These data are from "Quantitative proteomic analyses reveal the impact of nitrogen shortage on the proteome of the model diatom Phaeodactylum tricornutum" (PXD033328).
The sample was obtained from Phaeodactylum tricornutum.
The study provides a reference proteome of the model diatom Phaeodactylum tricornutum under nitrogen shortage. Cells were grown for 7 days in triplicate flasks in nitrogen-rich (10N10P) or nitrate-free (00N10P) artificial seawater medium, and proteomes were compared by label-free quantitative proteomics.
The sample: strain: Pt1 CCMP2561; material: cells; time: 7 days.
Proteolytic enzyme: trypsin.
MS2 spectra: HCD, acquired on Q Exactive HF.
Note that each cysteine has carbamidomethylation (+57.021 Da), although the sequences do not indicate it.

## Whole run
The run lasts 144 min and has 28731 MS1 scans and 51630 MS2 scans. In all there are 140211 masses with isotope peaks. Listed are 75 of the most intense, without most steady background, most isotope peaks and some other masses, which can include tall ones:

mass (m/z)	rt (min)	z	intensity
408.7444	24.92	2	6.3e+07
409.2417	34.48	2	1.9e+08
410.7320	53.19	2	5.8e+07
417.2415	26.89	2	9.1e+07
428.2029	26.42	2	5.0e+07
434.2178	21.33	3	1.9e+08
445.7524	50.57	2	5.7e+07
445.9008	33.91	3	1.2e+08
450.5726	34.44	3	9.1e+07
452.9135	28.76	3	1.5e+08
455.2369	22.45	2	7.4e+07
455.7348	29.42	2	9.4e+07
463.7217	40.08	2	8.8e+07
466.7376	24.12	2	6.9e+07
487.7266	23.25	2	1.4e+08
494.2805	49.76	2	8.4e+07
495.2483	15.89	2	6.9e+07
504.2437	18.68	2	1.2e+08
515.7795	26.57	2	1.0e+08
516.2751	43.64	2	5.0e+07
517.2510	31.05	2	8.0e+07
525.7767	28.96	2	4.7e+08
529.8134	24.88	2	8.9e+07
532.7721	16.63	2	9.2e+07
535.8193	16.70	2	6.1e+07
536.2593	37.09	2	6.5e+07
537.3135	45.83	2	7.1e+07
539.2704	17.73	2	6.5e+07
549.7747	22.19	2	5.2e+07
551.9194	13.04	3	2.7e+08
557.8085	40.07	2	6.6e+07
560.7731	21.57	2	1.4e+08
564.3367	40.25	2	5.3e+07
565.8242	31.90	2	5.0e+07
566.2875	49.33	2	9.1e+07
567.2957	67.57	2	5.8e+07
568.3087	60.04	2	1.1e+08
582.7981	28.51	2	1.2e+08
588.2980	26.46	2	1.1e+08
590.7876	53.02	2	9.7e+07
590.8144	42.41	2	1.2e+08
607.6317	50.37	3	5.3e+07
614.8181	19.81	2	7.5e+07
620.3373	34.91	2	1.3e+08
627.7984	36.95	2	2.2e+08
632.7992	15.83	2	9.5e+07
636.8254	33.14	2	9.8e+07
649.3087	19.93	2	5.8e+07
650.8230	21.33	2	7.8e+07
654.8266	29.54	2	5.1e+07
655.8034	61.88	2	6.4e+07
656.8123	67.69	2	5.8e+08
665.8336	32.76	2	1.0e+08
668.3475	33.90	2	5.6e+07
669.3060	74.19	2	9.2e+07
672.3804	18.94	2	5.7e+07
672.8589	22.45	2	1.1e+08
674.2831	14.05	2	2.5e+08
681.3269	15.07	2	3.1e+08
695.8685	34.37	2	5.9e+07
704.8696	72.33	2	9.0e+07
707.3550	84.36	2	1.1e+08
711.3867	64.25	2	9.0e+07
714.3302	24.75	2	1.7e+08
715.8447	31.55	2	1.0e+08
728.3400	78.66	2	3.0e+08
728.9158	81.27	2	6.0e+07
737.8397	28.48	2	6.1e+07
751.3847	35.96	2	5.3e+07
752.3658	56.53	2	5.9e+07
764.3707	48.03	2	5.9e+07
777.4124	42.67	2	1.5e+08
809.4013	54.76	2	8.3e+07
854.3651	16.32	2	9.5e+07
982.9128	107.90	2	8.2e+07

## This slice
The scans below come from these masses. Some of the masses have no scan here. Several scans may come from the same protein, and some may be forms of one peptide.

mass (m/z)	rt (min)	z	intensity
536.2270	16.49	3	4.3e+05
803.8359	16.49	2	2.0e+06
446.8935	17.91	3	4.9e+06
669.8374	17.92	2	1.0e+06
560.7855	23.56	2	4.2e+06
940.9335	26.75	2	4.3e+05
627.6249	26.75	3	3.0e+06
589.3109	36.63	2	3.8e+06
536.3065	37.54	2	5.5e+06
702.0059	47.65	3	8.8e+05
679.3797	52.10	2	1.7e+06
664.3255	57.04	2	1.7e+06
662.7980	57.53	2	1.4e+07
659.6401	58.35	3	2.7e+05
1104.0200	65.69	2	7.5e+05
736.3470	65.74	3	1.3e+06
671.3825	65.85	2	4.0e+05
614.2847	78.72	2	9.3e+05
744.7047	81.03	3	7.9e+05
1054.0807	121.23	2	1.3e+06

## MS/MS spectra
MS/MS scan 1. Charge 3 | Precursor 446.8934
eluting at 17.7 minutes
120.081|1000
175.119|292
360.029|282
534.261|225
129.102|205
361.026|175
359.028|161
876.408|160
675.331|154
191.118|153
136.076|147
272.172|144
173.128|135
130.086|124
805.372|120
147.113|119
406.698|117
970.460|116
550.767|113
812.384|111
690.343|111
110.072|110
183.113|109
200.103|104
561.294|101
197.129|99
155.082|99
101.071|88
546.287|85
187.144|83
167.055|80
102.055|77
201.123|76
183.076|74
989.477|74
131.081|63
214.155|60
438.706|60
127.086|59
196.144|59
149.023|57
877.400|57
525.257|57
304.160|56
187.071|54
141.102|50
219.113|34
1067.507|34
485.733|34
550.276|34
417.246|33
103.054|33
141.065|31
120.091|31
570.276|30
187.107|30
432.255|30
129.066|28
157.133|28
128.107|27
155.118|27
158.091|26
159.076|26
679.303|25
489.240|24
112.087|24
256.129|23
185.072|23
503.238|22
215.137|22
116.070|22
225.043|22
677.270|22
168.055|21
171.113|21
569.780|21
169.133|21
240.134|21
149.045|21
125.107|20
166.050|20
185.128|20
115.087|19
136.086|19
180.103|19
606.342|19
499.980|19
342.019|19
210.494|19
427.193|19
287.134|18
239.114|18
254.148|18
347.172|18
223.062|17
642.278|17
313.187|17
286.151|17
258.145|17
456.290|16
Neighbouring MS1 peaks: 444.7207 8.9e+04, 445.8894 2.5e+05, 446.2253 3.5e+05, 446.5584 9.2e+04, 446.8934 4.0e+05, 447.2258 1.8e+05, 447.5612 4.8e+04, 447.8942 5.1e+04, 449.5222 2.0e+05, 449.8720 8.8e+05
Interpreted peaks: y1 +R at 175.119, y2 +E at 304.160, y3 +L at 417.246, y4 +E at 546.287, y5 +E at 675.331, y6 +H at 812.384, y6^2+ at 406.698, y8 +GT at 970.460, y8^2+ at 485.733, y9 +P at 1067.507, y9^2+ at 534.261, y10^2+ +A at 569.780, b2 +LS at 201.123, y1-NH3 at 158.091, y2-H2O at 286.151, y2-NH3 at 287.134, y9-H2O^2+ at 525.257, b2-H2O at 183.113, b3-H2O at 254.148, a2 at 173.128, internal SAP at 256.129, imm. E at 102.055, imm. H at 110.072, imm. R-NH3 at 112.087
Suggested sequence: LSAPGTHEELER (99%)
Protein: glutamate-1-semialdehyde 2,1-aminomutase (PHATRDRAFT_50966, B7G134)

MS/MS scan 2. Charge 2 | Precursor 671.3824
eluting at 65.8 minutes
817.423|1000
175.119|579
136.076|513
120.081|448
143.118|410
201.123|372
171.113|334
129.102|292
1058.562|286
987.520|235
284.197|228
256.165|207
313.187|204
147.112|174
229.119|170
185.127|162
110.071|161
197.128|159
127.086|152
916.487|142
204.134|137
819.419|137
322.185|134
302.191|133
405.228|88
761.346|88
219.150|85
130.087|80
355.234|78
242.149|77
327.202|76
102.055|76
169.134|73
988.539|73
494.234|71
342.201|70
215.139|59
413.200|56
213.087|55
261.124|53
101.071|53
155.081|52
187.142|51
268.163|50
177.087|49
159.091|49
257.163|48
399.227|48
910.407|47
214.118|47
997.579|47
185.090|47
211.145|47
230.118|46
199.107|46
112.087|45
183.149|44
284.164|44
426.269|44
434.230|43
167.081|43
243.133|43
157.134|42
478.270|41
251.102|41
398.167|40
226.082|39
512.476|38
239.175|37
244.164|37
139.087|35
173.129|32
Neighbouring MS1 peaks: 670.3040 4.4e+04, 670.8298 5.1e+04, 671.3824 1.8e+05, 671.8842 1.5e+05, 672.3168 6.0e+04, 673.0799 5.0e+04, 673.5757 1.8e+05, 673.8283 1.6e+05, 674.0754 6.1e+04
Interpreted peaks: y1 +R at 175.119, y3 +MV at 405.228, y7 at 817.423, y8 +V at 916.487, y9 +A at 987.520, y10 +A at 1058.562, b2 +AV at 171.113, b3 +I at 284.197, b4 +A at 355.234, b5 +A at 426.269, y2-NH3 at 257.163, a2 at 143.118, internal AAV at 242.149, internal IAA at 256.165, internal AVP at 268.163, internal PSVE at 413.200, imm. E at 102.055, imm. R-NH3 at 112.087
Suggested sequence: AVIAAVPSVEMVR (99%)
Protein: glutamate-1-semialdehyde 2,1-aminomutase (PHATRDRAFT_50966, B7G134)

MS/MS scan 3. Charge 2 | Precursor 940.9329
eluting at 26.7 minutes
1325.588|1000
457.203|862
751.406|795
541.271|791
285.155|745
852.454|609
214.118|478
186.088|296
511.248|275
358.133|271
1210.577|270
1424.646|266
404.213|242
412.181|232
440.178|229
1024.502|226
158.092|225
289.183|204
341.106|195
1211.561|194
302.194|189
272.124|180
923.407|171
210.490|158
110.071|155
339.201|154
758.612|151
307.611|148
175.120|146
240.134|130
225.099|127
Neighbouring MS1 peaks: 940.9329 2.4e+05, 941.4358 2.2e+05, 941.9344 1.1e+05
Interpreted peaks: y3 +AAK at 289.183, y4 +D at 404.213, y5 +H at 541.271, y7 +PL at 751.406, y8 +T at 852.454, y10 +GD at 1024.502, y13 +DAD at 1325.588, y14 +V at 1424.646, b3 +GDV at 272.124, b5 +NA at 457.203, b5-NH3 at 440.178, internal NA-CO at 158.092, internal NA at 186.088, internal VN at 214.118, internal VNA at 285.155, imm. H at 110.071
Suggested sequence: GDVNAVDADGDTPLHDAAK (99%)
Protein: Ankyrin (PTTT1_LOCUS8940, A0A8J9S0G6)

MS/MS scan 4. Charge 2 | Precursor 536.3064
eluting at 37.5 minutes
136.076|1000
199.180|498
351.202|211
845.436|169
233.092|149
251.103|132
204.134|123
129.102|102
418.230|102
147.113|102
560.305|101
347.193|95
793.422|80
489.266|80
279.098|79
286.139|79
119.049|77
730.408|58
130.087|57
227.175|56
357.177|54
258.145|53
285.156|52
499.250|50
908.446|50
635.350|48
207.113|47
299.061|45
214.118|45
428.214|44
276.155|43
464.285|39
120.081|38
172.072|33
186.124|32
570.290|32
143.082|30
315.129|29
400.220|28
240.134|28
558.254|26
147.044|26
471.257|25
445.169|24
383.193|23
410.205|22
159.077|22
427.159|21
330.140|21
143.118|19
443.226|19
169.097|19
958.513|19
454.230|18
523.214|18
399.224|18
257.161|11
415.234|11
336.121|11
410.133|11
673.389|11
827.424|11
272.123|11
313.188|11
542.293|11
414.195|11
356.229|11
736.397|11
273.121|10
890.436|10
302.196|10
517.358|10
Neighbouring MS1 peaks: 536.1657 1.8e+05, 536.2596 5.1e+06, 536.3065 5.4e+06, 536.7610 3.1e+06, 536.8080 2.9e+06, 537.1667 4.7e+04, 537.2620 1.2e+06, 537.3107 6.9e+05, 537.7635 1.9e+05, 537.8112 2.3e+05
Interpreted peaks: y1 +K at 147.113, y2 +E at 276.155, y3 +A at 347.193, y4 +A at 418.230, y5 +A at 489.266, y6 +A at 560.305, y7 +I at 673.389, y8 +G at 730.408, y9 +D at 845.436, y10 +I at 958.513, b2 +LI at 227.175, b4 +DG at 399.224, y1-H2O at 129.102, y1-NH3 at 130.087, y2-H2O at 258.145, y4-H2O at 400.220, y5-H2O at 471.257, y6-H2O at 542.293, y9-H2O at 827.424, a2 at 199.180, internal AAA at 214.118, internal AAE at 272.123, internal AAAA at 285.156, internal IDG at 286.139, internal GIAA at 313.188, internal DGIA at 357.177
Suggested sequence: LIDGIAAAAEK (99%)
Protein: glutamate-1-semialdehyde 2,1-aminomutase (PHATRDRAFT_50966, B7G134)
Probable co-eluting peptide: YDGTGNIFGK [z=2] - y2 at 204.134, b2 at 279.098, b3 at 336.121, y3 at 351.202, y4 at 464.285, y6 at 635.350, y7 at 736.397, y8 at 793.422, y9 at 908.446

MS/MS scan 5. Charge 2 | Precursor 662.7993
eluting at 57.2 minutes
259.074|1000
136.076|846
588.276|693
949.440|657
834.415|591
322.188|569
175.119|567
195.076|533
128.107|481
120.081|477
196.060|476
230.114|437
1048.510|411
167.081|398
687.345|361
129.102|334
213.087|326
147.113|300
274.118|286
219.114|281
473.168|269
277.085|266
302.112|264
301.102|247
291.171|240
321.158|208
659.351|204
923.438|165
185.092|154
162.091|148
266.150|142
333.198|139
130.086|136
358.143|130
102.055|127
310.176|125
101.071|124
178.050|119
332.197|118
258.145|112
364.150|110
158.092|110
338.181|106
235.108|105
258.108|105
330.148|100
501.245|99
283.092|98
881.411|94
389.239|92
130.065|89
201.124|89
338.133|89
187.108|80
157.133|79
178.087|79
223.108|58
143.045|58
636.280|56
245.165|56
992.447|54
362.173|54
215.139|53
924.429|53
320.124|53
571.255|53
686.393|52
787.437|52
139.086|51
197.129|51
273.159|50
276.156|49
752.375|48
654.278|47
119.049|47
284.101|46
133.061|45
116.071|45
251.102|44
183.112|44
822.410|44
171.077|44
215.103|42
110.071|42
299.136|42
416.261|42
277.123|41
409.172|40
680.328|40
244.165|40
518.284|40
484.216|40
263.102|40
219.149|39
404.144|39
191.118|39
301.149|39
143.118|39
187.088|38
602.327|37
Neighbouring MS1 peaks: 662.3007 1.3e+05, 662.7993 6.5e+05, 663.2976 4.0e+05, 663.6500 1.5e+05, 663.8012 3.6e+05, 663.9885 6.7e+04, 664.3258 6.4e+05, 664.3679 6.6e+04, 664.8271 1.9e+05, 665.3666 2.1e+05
Interpreted peaks: y1 +R at 175.119, y2 +Y at 338.181, y3 +Y at 501.245, y4 +S at 588.276, y5 +V at 687.345, y6 +F at 834.415, y7 +D at 949.440, y8 +V at 1048.510, b2 +EM[+15.9949] at 277.085, y1-NH3 at 158.092, y2-NH3 at 321.158, y3-NH3 at 484.216, y4-NH3 at 571.255, b2-CH4SO at 213.087, b2-H2O at 259.074, b3-H2O at 358.143, b4-H2O at 473.168, a1 at 102.055, precursor-NH3^2+ at 654.278, internal VS at 187.108, internal VD at 215.103, internal SY-CO at 223.108, internal DF-CO at 235.108, internal SY at 251.102, internal DF at 263.102, internal VDF at 362.173, imm. F at 120.081, imm. Y at 136.076
Suggested sequence: EM[+15.9949]VDFVSYYR (99%)
Protein: Uncharacterized protein (PTTT1_LOCUS2329, A0A8J9SDG2)

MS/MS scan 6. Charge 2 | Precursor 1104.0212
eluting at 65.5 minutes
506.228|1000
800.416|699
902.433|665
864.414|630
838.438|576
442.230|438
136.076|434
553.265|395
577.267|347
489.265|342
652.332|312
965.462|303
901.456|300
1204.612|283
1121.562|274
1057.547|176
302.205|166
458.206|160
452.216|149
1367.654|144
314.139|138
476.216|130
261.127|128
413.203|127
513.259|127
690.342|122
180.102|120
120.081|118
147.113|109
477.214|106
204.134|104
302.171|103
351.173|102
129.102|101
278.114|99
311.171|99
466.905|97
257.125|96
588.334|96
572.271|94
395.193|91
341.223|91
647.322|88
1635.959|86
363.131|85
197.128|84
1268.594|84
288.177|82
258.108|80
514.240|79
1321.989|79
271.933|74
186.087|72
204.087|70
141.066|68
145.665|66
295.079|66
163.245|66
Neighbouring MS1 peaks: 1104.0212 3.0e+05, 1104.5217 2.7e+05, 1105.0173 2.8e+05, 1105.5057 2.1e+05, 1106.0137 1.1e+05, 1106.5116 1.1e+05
Interpreted peaks: y1 +K at 147.113, y2 +G at 204.134, y3 +M[+15.9949] at 351.173, y4 +T at 452.216, y5 +T at 553.265, y6 +V at 652.332, y8 +PD at 864.414, y9 +T at 965.462, y11 +GV at 1121.562, b7 at 647.322, y1-H2O at 129.102, y5-CH4SO at 489.265, y6-CH4SO at 588.334, y8-CH4SO at 800.416, y9-CH4SO at 901.456, y11-CH4SO at 1057.547, internal GGA at 186.087, internal GAQ at 257.125, internal YGG at 278.114, internal VTT at 302.171, internal VTPD at 413.203, imm. F at 120.081, imm. Y at 136.076
Suggested sequence: VAYGGAQEYFGVTPDVTTM[+15.9949]GK (99%)
Protein: glutamate-1-semialdehyde 2,1-aminomutase (PHATRDRAFT_50966, B7G134)

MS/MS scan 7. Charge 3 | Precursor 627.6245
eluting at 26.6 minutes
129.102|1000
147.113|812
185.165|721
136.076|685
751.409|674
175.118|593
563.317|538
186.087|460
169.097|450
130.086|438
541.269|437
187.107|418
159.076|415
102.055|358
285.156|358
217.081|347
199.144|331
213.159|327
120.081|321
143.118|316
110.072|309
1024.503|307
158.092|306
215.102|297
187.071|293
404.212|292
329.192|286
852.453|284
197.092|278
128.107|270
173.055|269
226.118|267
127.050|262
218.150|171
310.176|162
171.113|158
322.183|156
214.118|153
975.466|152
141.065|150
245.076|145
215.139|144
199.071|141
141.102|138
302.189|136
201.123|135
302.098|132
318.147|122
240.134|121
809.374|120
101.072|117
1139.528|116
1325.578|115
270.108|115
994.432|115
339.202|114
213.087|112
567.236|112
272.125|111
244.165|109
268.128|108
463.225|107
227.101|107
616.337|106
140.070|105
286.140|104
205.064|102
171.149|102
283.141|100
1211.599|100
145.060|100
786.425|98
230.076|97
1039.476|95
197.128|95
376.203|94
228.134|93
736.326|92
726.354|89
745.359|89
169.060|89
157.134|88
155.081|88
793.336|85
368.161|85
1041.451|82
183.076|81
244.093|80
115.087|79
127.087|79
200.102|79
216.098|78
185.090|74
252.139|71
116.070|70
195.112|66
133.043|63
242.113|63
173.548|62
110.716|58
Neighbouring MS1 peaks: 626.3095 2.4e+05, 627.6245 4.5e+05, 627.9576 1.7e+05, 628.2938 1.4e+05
Same neutral mass as scan 3, at another charge and at about the same time. Shared peaks include scan 3's b3, y4, y5, y7, y8, y10 and y13.
Interpreted peaks: y1 +K at 147.113, y2 +A at 218.150, y4 +DA at 404.212, y5 +H at 541.269, y7 +PL at 751.409, y7^2+ at 376.203, y8 +T at 852.453, y10 +GD at 1024.503, y11 +D at 1139.528, y13 +DA at 1325.578, b2 +GD at 173.055, b3 +V at 272.125, y1-H2O at 129.102, y1-NH3 at 130.086, y2-NH3 at 201.123, b4-H2O at 368.161, a2 at 145.060, internal ADG at 244.093, internal VNA at 285.156, internal AVD at 286.140, internal DAD at 302.098, internal PLHD at 463.225, imm. H at 110.072
Suggested sequence: GDVNAVDADGDTPLHDAAK (99%)
Protein: Ankyrin (PTTT1_LOCUS8940, A0A8J9S0G6)

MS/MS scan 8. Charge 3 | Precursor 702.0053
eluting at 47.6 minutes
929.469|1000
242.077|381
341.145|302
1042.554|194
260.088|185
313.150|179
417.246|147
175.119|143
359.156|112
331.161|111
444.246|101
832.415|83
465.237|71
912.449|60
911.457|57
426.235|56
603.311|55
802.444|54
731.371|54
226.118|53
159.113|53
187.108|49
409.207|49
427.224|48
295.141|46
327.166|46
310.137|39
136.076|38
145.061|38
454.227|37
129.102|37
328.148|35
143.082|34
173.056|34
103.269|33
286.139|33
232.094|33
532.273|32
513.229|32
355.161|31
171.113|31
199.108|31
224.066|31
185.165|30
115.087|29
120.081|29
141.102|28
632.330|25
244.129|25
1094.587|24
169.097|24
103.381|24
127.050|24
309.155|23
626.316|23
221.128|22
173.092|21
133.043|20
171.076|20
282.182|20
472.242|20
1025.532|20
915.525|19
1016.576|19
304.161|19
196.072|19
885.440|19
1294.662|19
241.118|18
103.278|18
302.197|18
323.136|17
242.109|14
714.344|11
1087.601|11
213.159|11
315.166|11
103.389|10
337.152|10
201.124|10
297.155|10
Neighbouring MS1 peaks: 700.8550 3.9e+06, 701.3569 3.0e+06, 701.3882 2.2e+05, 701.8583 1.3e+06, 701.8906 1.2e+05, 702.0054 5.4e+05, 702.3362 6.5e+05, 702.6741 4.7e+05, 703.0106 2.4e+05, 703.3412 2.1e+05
Interpreted peaks: y9 at 1094.587, y11 +AE at 1294.662, b2 +AA at 143.082, b3 +T at 244.129, b4 +S at 331.161, y1-H2O at 129.102, y10-H2O^2+ at 603.311, b3-H2O at 226.118, b4-H2O at 313.150, a2 at 115.087, imm. F at 120.081, imm. C(cam) at 133.043, imm. Y at 136.076
Suggested sequence: AATSATFCAEYNNLESVKK (90%)
Protein: glutamate-1-semialdehyde 2,1-aminomutase (PHATRDRAFT_50966, B7G134)

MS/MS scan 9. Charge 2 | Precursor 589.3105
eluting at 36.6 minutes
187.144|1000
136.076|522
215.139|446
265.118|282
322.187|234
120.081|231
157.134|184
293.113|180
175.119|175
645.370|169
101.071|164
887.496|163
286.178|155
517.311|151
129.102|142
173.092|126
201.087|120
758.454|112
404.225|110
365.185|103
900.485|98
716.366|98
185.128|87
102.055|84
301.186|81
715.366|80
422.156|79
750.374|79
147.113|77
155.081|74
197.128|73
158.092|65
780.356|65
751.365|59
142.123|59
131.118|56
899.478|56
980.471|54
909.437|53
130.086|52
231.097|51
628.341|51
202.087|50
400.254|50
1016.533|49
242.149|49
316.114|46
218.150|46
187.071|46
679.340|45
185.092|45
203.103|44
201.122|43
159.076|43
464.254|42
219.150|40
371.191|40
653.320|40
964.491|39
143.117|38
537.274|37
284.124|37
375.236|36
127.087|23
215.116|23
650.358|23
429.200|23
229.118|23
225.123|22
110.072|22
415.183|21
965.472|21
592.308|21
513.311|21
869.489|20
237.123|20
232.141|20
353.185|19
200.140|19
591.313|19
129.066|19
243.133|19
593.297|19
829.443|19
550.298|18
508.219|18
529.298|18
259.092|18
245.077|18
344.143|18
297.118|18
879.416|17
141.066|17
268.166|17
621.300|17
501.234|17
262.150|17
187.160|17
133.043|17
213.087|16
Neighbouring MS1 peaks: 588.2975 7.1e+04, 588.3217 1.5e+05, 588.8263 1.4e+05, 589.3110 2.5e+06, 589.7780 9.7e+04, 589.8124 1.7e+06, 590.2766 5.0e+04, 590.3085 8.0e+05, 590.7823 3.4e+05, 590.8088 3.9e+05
Interpreted peaks: y1 +K at 147.113, y2 +A at 218.150, y3 +M[+15.9949] at 365.185, y4 +V at 464.254, y5 +E at 593.297, b2 +TI at 215.139, b3 +A at 286.178, y1-H2O at 129.102, y1-NH3 at 130.086, y2-H2O at 200.140, y2-NH3 at 201.122, y3-CH4SO at 301.186, y4-CH4SO at 400.254, y5-CH4SO at 529.298, y7-CH4SO at 715.366, y9-CH4SO at 899.478, b2-H2O at 197.128, b3-H2O at 268.166, a2 at 187.144, internal ADE at 316.114, internal DEV at 344.143, internal AIAD at 371.191, internal ADEV at 415.183, internal IADE at 429.200, imm. E at 102.055
Suggested sequence: TIAIADEVM[+15.9949]AK (99%)
Protein: glutamate-1-semialdehyde 2,1-aminomutase (PHATRDRAFT_50966, B7G134)

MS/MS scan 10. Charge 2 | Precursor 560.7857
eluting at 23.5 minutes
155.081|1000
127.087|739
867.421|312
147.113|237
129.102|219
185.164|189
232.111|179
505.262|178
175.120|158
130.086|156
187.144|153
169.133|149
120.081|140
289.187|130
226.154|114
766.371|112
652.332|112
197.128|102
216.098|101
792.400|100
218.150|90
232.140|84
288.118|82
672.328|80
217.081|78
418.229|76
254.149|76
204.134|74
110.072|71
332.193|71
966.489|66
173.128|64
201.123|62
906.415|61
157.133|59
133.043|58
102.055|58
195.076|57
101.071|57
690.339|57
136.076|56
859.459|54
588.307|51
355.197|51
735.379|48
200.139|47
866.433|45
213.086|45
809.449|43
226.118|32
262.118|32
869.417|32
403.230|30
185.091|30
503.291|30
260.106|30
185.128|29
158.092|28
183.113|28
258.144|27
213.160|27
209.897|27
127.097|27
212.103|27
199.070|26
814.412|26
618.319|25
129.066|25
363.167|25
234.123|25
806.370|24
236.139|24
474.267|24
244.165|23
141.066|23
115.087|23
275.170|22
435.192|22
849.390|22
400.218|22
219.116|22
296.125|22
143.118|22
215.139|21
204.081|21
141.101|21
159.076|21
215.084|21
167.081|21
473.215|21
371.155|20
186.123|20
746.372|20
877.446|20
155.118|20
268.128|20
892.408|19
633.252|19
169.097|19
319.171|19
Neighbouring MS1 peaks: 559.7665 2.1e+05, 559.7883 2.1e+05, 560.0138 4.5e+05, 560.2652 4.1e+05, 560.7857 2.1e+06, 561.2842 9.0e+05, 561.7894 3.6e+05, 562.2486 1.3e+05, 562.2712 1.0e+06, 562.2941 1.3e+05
Interpreted peaks: y1 +K at 147.113, y2 +A at 218.150, y3 +A at 289.187, y4 +E at 418.229, y5 +S at 505.262, y6 +F at 652.332, y7 +N at 766.371, y8 +T at 867.421, y9 +V at 966.489, b2 +GP at 155.081, b3 +V at 254.149, b4 +T at 355.197, y1-H2O at 129.102, y1-NH3 at 130.086, y2-H2O at 200.139, y2-NH3 at 201.123, y4-H2O at 400.218, b3-H2O at 236.139, a2 at 127.087, a3 at 226.154, internal PV-CO at 169.133, internal PV at 197.128, internal SE-H2O at 199.070, internal TN at 216.098, internal SE at 217.081, internal NF-CO at 234.123, internal NF at 262.118, internal SEA at 288.118, internal TNF at 363.167, imm. E at 102.055, imm. F at 120.081
Suggested sequence: GPVTNFSEAAK (99%)
Protein: glutamate-1-semialdehyde 2,1-aminomutase (PHATRDRAFT_50966, B7G134)

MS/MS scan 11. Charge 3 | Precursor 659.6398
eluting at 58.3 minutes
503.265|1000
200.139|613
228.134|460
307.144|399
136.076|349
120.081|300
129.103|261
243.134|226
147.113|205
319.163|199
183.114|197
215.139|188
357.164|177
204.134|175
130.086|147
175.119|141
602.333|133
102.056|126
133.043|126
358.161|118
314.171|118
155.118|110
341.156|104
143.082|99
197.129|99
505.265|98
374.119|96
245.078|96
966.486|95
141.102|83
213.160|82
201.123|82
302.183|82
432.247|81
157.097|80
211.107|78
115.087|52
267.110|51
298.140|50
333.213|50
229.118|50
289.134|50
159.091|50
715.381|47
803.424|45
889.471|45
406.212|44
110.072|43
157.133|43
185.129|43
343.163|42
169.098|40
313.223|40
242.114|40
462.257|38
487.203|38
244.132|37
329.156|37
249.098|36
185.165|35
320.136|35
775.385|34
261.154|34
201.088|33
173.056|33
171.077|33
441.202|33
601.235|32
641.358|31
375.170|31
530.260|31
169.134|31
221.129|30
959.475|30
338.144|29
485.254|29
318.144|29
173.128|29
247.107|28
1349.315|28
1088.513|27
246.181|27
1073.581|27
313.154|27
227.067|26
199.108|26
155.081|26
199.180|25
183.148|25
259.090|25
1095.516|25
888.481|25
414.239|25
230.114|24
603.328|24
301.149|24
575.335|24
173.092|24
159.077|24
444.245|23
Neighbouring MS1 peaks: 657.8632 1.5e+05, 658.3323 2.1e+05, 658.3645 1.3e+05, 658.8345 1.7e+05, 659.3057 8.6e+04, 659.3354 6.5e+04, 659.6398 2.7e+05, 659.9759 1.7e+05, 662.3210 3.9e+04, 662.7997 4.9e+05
Interpreted peaks: y1 +K at 147.113, y2 +V at 246.181, y3 +S at 333.213, y4 +E at 462.257, y5 +L at 575.335, y7 +NN at 803.424, y8 +Y at 966.486, y9 +E at 1095.516, b2 +AA at 143.082, b3 +T at 244.132, y1-H2O at 129.103, y1-NH3 at 130.086, y4-H2O at 444.245, b4-H2O at 313.154, a2 at 115.087, imm. E at 102.056, imm. F at 120.081, imm. C(cam) at 133.043, imm. Y at 136.076
Suggested sequence: AATSATFCAEYNNLESVK selected as M+1 (98%)
Protein: glutamate-1-semialdehyde 2,1-aminomutase (PHATRDRAFT_50966, B7G134)

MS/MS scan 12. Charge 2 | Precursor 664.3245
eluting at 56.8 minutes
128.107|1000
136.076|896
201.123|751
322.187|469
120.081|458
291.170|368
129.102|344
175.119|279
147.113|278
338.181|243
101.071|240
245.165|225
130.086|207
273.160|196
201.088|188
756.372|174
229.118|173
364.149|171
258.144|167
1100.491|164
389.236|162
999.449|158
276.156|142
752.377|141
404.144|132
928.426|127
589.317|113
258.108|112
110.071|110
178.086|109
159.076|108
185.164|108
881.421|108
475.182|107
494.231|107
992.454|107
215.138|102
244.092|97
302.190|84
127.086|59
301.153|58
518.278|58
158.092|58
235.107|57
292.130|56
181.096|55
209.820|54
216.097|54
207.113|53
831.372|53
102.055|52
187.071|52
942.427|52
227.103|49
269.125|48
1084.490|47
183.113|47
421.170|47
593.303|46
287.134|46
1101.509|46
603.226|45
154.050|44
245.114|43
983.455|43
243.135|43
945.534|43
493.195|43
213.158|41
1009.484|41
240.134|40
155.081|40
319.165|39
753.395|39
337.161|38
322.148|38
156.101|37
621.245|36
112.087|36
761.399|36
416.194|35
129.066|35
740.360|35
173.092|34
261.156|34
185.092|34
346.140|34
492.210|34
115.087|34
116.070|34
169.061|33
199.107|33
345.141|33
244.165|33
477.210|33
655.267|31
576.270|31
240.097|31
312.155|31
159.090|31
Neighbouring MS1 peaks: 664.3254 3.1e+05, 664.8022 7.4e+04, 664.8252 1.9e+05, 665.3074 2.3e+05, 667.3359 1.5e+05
Interpreted peaks: y1 +K at 147.113, y2 +E at 276.156, y3 +I at 389.236, y4 +E at 518.278, y5 +A at 589.317, y6 +Y at 752.377, y7 +E at 881.421, y8 +Q at 1009.484, b1 +[+42.0106]-L at 156.101, b2 +Y at 319.165, b4 +QE at 576.270, y1-H2O at 129.102, y1-NH3 at 130.086, y2-H2O at 258.144, y8-NH3 at 992.454, b2-H2O at 301.153, a1 at 128.107, a2 at 291.170, internal EYA-H2O at 346.140, internal EYA at 364.149, internal YQE at 421.170, internal QEYA at 492.210, internal EYAE at 493.195, imm. Q at 101.071, imm. E at 102.055, imm. Y at 136.076
Suggested sequence: [+42.0106]-LYQEYAEIEK (90%)
Protein: Uncharacterized protein (PTTT1_LOCUS2329, A0A8J9SDG2)

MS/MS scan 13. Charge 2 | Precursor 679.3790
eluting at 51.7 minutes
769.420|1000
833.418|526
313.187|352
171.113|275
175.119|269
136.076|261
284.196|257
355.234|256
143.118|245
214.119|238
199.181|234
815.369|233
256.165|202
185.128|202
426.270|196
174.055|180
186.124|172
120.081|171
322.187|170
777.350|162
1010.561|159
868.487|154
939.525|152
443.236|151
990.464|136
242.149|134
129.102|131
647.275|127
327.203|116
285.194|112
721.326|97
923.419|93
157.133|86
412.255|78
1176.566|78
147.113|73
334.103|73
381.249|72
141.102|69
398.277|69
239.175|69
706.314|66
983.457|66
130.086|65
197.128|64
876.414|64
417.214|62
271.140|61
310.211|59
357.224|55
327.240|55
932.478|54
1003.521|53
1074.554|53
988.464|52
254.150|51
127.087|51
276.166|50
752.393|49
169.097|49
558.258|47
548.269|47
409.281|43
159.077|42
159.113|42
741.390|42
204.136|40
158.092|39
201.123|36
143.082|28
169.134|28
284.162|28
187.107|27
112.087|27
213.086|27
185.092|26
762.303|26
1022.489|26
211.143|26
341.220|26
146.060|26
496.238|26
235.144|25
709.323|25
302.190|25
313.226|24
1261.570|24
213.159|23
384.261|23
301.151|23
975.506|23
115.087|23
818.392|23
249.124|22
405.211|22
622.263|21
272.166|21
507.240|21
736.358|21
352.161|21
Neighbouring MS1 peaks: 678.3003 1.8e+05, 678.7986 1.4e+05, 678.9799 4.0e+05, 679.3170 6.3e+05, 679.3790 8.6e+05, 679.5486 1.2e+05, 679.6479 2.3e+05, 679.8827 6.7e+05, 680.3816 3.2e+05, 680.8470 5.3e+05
Compared with scan 2, this peptide measures about 15.99 Da heavier. Recurring here: that scan's b2, b3, b4, b5 and y1. Moved by the same mass: scan 2's y7 to 833.418, y8 to 932.478, y9 to 1003.521, y10 to 1074.554.
Interpreted peaks: y1 +R at 175.119, y6 at 736.358, y7 +P at 833.418, y7^2+ at 417.214, y8 +V at 932.478, y9 +A at 1003.521, y10 +A at 1074.554, b2 +AV at 171.113, b3 +I at 284.196, b4 +A at 355.234, b5 +A at 426.270, y1-NH3 at 158.092, y3-CH4SO at 357.224, y7-CH4SO at 769.420, y8-CH4SO at 868.487, y9-CH4SO at 939.525, y10-CH4SO at 1010.561, a2 at 143.118, a4 at 327.240, a5 at 398.277, internal AAV at 242.149, internal IAA at 256.165, internal VPS at 284.162, imm. R-NH3 at 112.087
Suggested sequence: AVIAAVPSVEM[+15.9949]VR (99%)
Protein: glutamate-1-semialdehyde 2,1-aminomutase (PHATRDRAFT_50966, B7G134)

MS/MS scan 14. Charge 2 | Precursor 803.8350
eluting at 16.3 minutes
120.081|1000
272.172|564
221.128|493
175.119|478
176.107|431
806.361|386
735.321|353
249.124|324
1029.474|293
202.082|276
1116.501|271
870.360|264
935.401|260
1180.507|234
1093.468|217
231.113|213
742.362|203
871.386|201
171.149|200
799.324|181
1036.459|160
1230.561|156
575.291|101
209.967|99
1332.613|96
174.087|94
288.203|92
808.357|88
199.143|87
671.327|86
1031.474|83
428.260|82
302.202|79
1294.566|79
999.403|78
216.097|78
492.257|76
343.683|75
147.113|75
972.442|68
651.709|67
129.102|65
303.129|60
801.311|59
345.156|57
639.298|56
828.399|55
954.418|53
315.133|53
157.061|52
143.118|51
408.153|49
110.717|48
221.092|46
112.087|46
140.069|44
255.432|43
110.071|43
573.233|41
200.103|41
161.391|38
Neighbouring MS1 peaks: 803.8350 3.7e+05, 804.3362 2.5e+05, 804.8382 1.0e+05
Interpreted peaks: y1 +R at 175.119, y2 +I at 288.203, y4 +GM[+15.9949] at 492.257, y5 +M[+15.9949] at 639.298, y6 +C at 799.324, y7 +A at 870.360, y8 +E at 999.403, b2 +FT at 249.124, b8 at 808.357, y4-CH4SO at 428.260, y6-CH4SO at 735.321, y7-CH4SO at 806.361, y8-CH4SO at 935.401, y9-CH4SO at 1036.459, y10-CH4SO at 1093.468, y11-CH4SO at 1180.507, b2-H2O at 231.113, b3-H2O at 345.156, a2 at 221.128, internal TNS at 303.129, imm. R-NH3 at 112.087, imm. F at 120.081
Suggested sequence: FTNSGTEACM[+15.9949]GM[+15.9949]IR (99%)
Protein: glutamate-1-semialdehyde 2,1-aminomutase (PHATRDRAFT_50966, B7G134)

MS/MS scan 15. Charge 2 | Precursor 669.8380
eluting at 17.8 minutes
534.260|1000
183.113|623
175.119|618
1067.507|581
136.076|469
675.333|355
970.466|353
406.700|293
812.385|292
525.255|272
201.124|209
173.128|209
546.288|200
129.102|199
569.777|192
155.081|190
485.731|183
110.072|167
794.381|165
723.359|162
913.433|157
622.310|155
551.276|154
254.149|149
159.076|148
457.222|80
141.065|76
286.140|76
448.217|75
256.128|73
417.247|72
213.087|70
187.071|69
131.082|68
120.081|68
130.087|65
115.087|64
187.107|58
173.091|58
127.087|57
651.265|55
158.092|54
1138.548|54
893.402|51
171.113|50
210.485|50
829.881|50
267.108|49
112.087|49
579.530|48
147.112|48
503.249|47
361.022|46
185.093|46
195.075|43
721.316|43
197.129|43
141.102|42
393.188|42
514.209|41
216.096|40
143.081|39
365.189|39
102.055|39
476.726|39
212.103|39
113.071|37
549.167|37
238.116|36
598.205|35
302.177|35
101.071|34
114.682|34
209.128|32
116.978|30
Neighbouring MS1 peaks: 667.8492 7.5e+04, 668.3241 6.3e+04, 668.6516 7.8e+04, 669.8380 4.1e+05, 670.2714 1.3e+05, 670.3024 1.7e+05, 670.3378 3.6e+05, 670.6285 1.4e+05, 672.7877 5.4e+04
The same neutral mass as scan 1, in a different charge state and at about the same time. Recurring here: that scan's y5, y6, y6^2+, y8, y8^2+, y9, y9^2+ and y10^2+.
Interpreted peaks: y1 +R at 175.119, y3 +LE at 417.247, y4 +E at 546.288, y5 +E at 675.333, y6 +H at 812.385, y6^2+ at 406.700, y7 +T at 913.433, y7^2+ at 457.222, y8 +G at 970.466, y8^2+ at 485.731, y9 +P at 1067.507, y9^2+ at 534.260, y10 +A at 1138.548, y10^2+ at 569.777, b2 +LS at 201.124, y1-NH3 at 158.092, y6-H2O at 794.381, y7-H2O^2+ at 448.217, y8-H2O^2+ at 476.726, y9-H2O^2+ at 525.255, b2-H2O at 183.113, b3-H2O at 254.149, a2 at 173.128, internal PG-CO at 127.087, internal SA-CO at 131.082, internal SA-H2O at 141.065, internal PG at 155.081, internal SA at 159.076, internal SAP-H2O at 238.116, internal SAP at 256.128, internal HE at 267.108, internal PGTH at 393.188, imm. E at 102.055, imm. H at 110.072, imm. R-NH3 at 112.087
Suggested sequence: LSAPGTHEELER (99%)
Protein: glutamate-1-semialdehyde 2,1-aminomutase (PHATRDRAFT_50966, B7G134)

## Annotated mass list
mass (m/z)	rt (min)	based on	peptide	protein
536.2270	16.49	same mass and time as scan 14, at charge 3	FTNSGTEACM[+15.9949]GM[+15.9949]IR	glutamate-1-semialdehyde 2,1-aminomutase (B7G134)
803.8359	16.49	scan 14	FTNSGTEACM[+15.9949]GM[+15.9949]IR	glutamate-1-semialdehyde 2,1-aminomutase (B7G134)
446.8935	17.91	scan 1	LSAPGTHEELER	glutamate-1-semialdehyde 2,1-aminomutase (B7G134)
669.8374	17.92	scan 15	LSAPGTHEELER	glutamate-1-semialdehyde 2,1-aminomutase (B7G134)
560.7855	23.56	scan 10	GPVTNFSEAAK	glutamate-1-semialdehyde 2,1-aminomutase (B7G134)
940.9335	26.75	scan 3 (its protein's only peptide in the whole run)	GDVNAVDADGDTPLHDAAK	Ankyrin (A0A8J9S0G6) (rests on one peptide)
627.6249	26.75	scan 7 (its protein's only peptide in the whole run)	GDVNAVDADGDTPLHDAAK	Ankyrin (A0A8J9S0G6) (rests on one peptide)
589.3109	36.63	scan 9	TIAIADEVM[+15.9949]AK	glutamate-1-semialdehyde 2,1-aminomutase (B7G134)
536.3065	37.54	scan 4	LIDGIAAAAEK	glutamate-1-semialdehyde 2,1-aminomutase (B7G134)
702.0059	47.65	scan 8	AATSATFCAEYNNLESVKK	glutamate-1-semialdehyde 2,1-aminomutase (B7G134)
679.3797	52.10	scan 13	AVIAAVPSVEM[+15.9949]VR	glutamate-1-semialdehyde 2,1-aminomutase (B7G134)
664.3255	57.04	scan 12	[+42.0106]-LYQEYAEIEK	Uncharacterized protein (A0A8J9SDG2)
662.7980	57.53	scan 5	EM[+15.9949]VDFVSYYR	Uncharacterized protein (A0A8J9SDG2)
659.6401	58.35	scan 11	AATSATFCAEYNNLESVK selected as M+1	glutamate-1-semialdehyde 2,1-aminomutase (B7G134)
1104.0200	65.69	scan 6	VAYGGAQEYFGVTPDVTTM[+15.9949]GK	glutamate-1-semialdehyde 2,1-aminomutase (B7G134)
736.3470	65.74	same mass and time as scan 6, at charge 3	VAYGGAQEYFGVTPDVTTM[+15.9949]GK	glutamate-1-semialdehyde 2,1-aminomutase (B7G134)
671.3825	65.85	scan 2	AVIAAVPSVEMVR	glutamate-1-semialdehyde 2,1-aminomutase (B7G134)
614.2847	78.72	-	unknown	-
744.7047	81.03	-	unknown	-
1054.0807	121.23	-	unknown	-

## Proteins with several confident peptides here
- Scans 1, 2, 4, 6, 8, 9, 10, 11, 13, 14 and 15: 9 peptides of glutamate-1-semialdehyde 2,1-aminomutase (PHATRDRAFT_50966, B7G134). These scans cover residues 141-167, 214-232, 288-308, 358-369, 374-384, 405-415 and 457-467 of its 468 residues.
- Scans 5 and 12: 2 peptides of Uncharacterized protein (PTTT1_LOCUS2329, A0A8J9SDG2). These scans cover residues 87-96 and 138-147 of its 153 residues.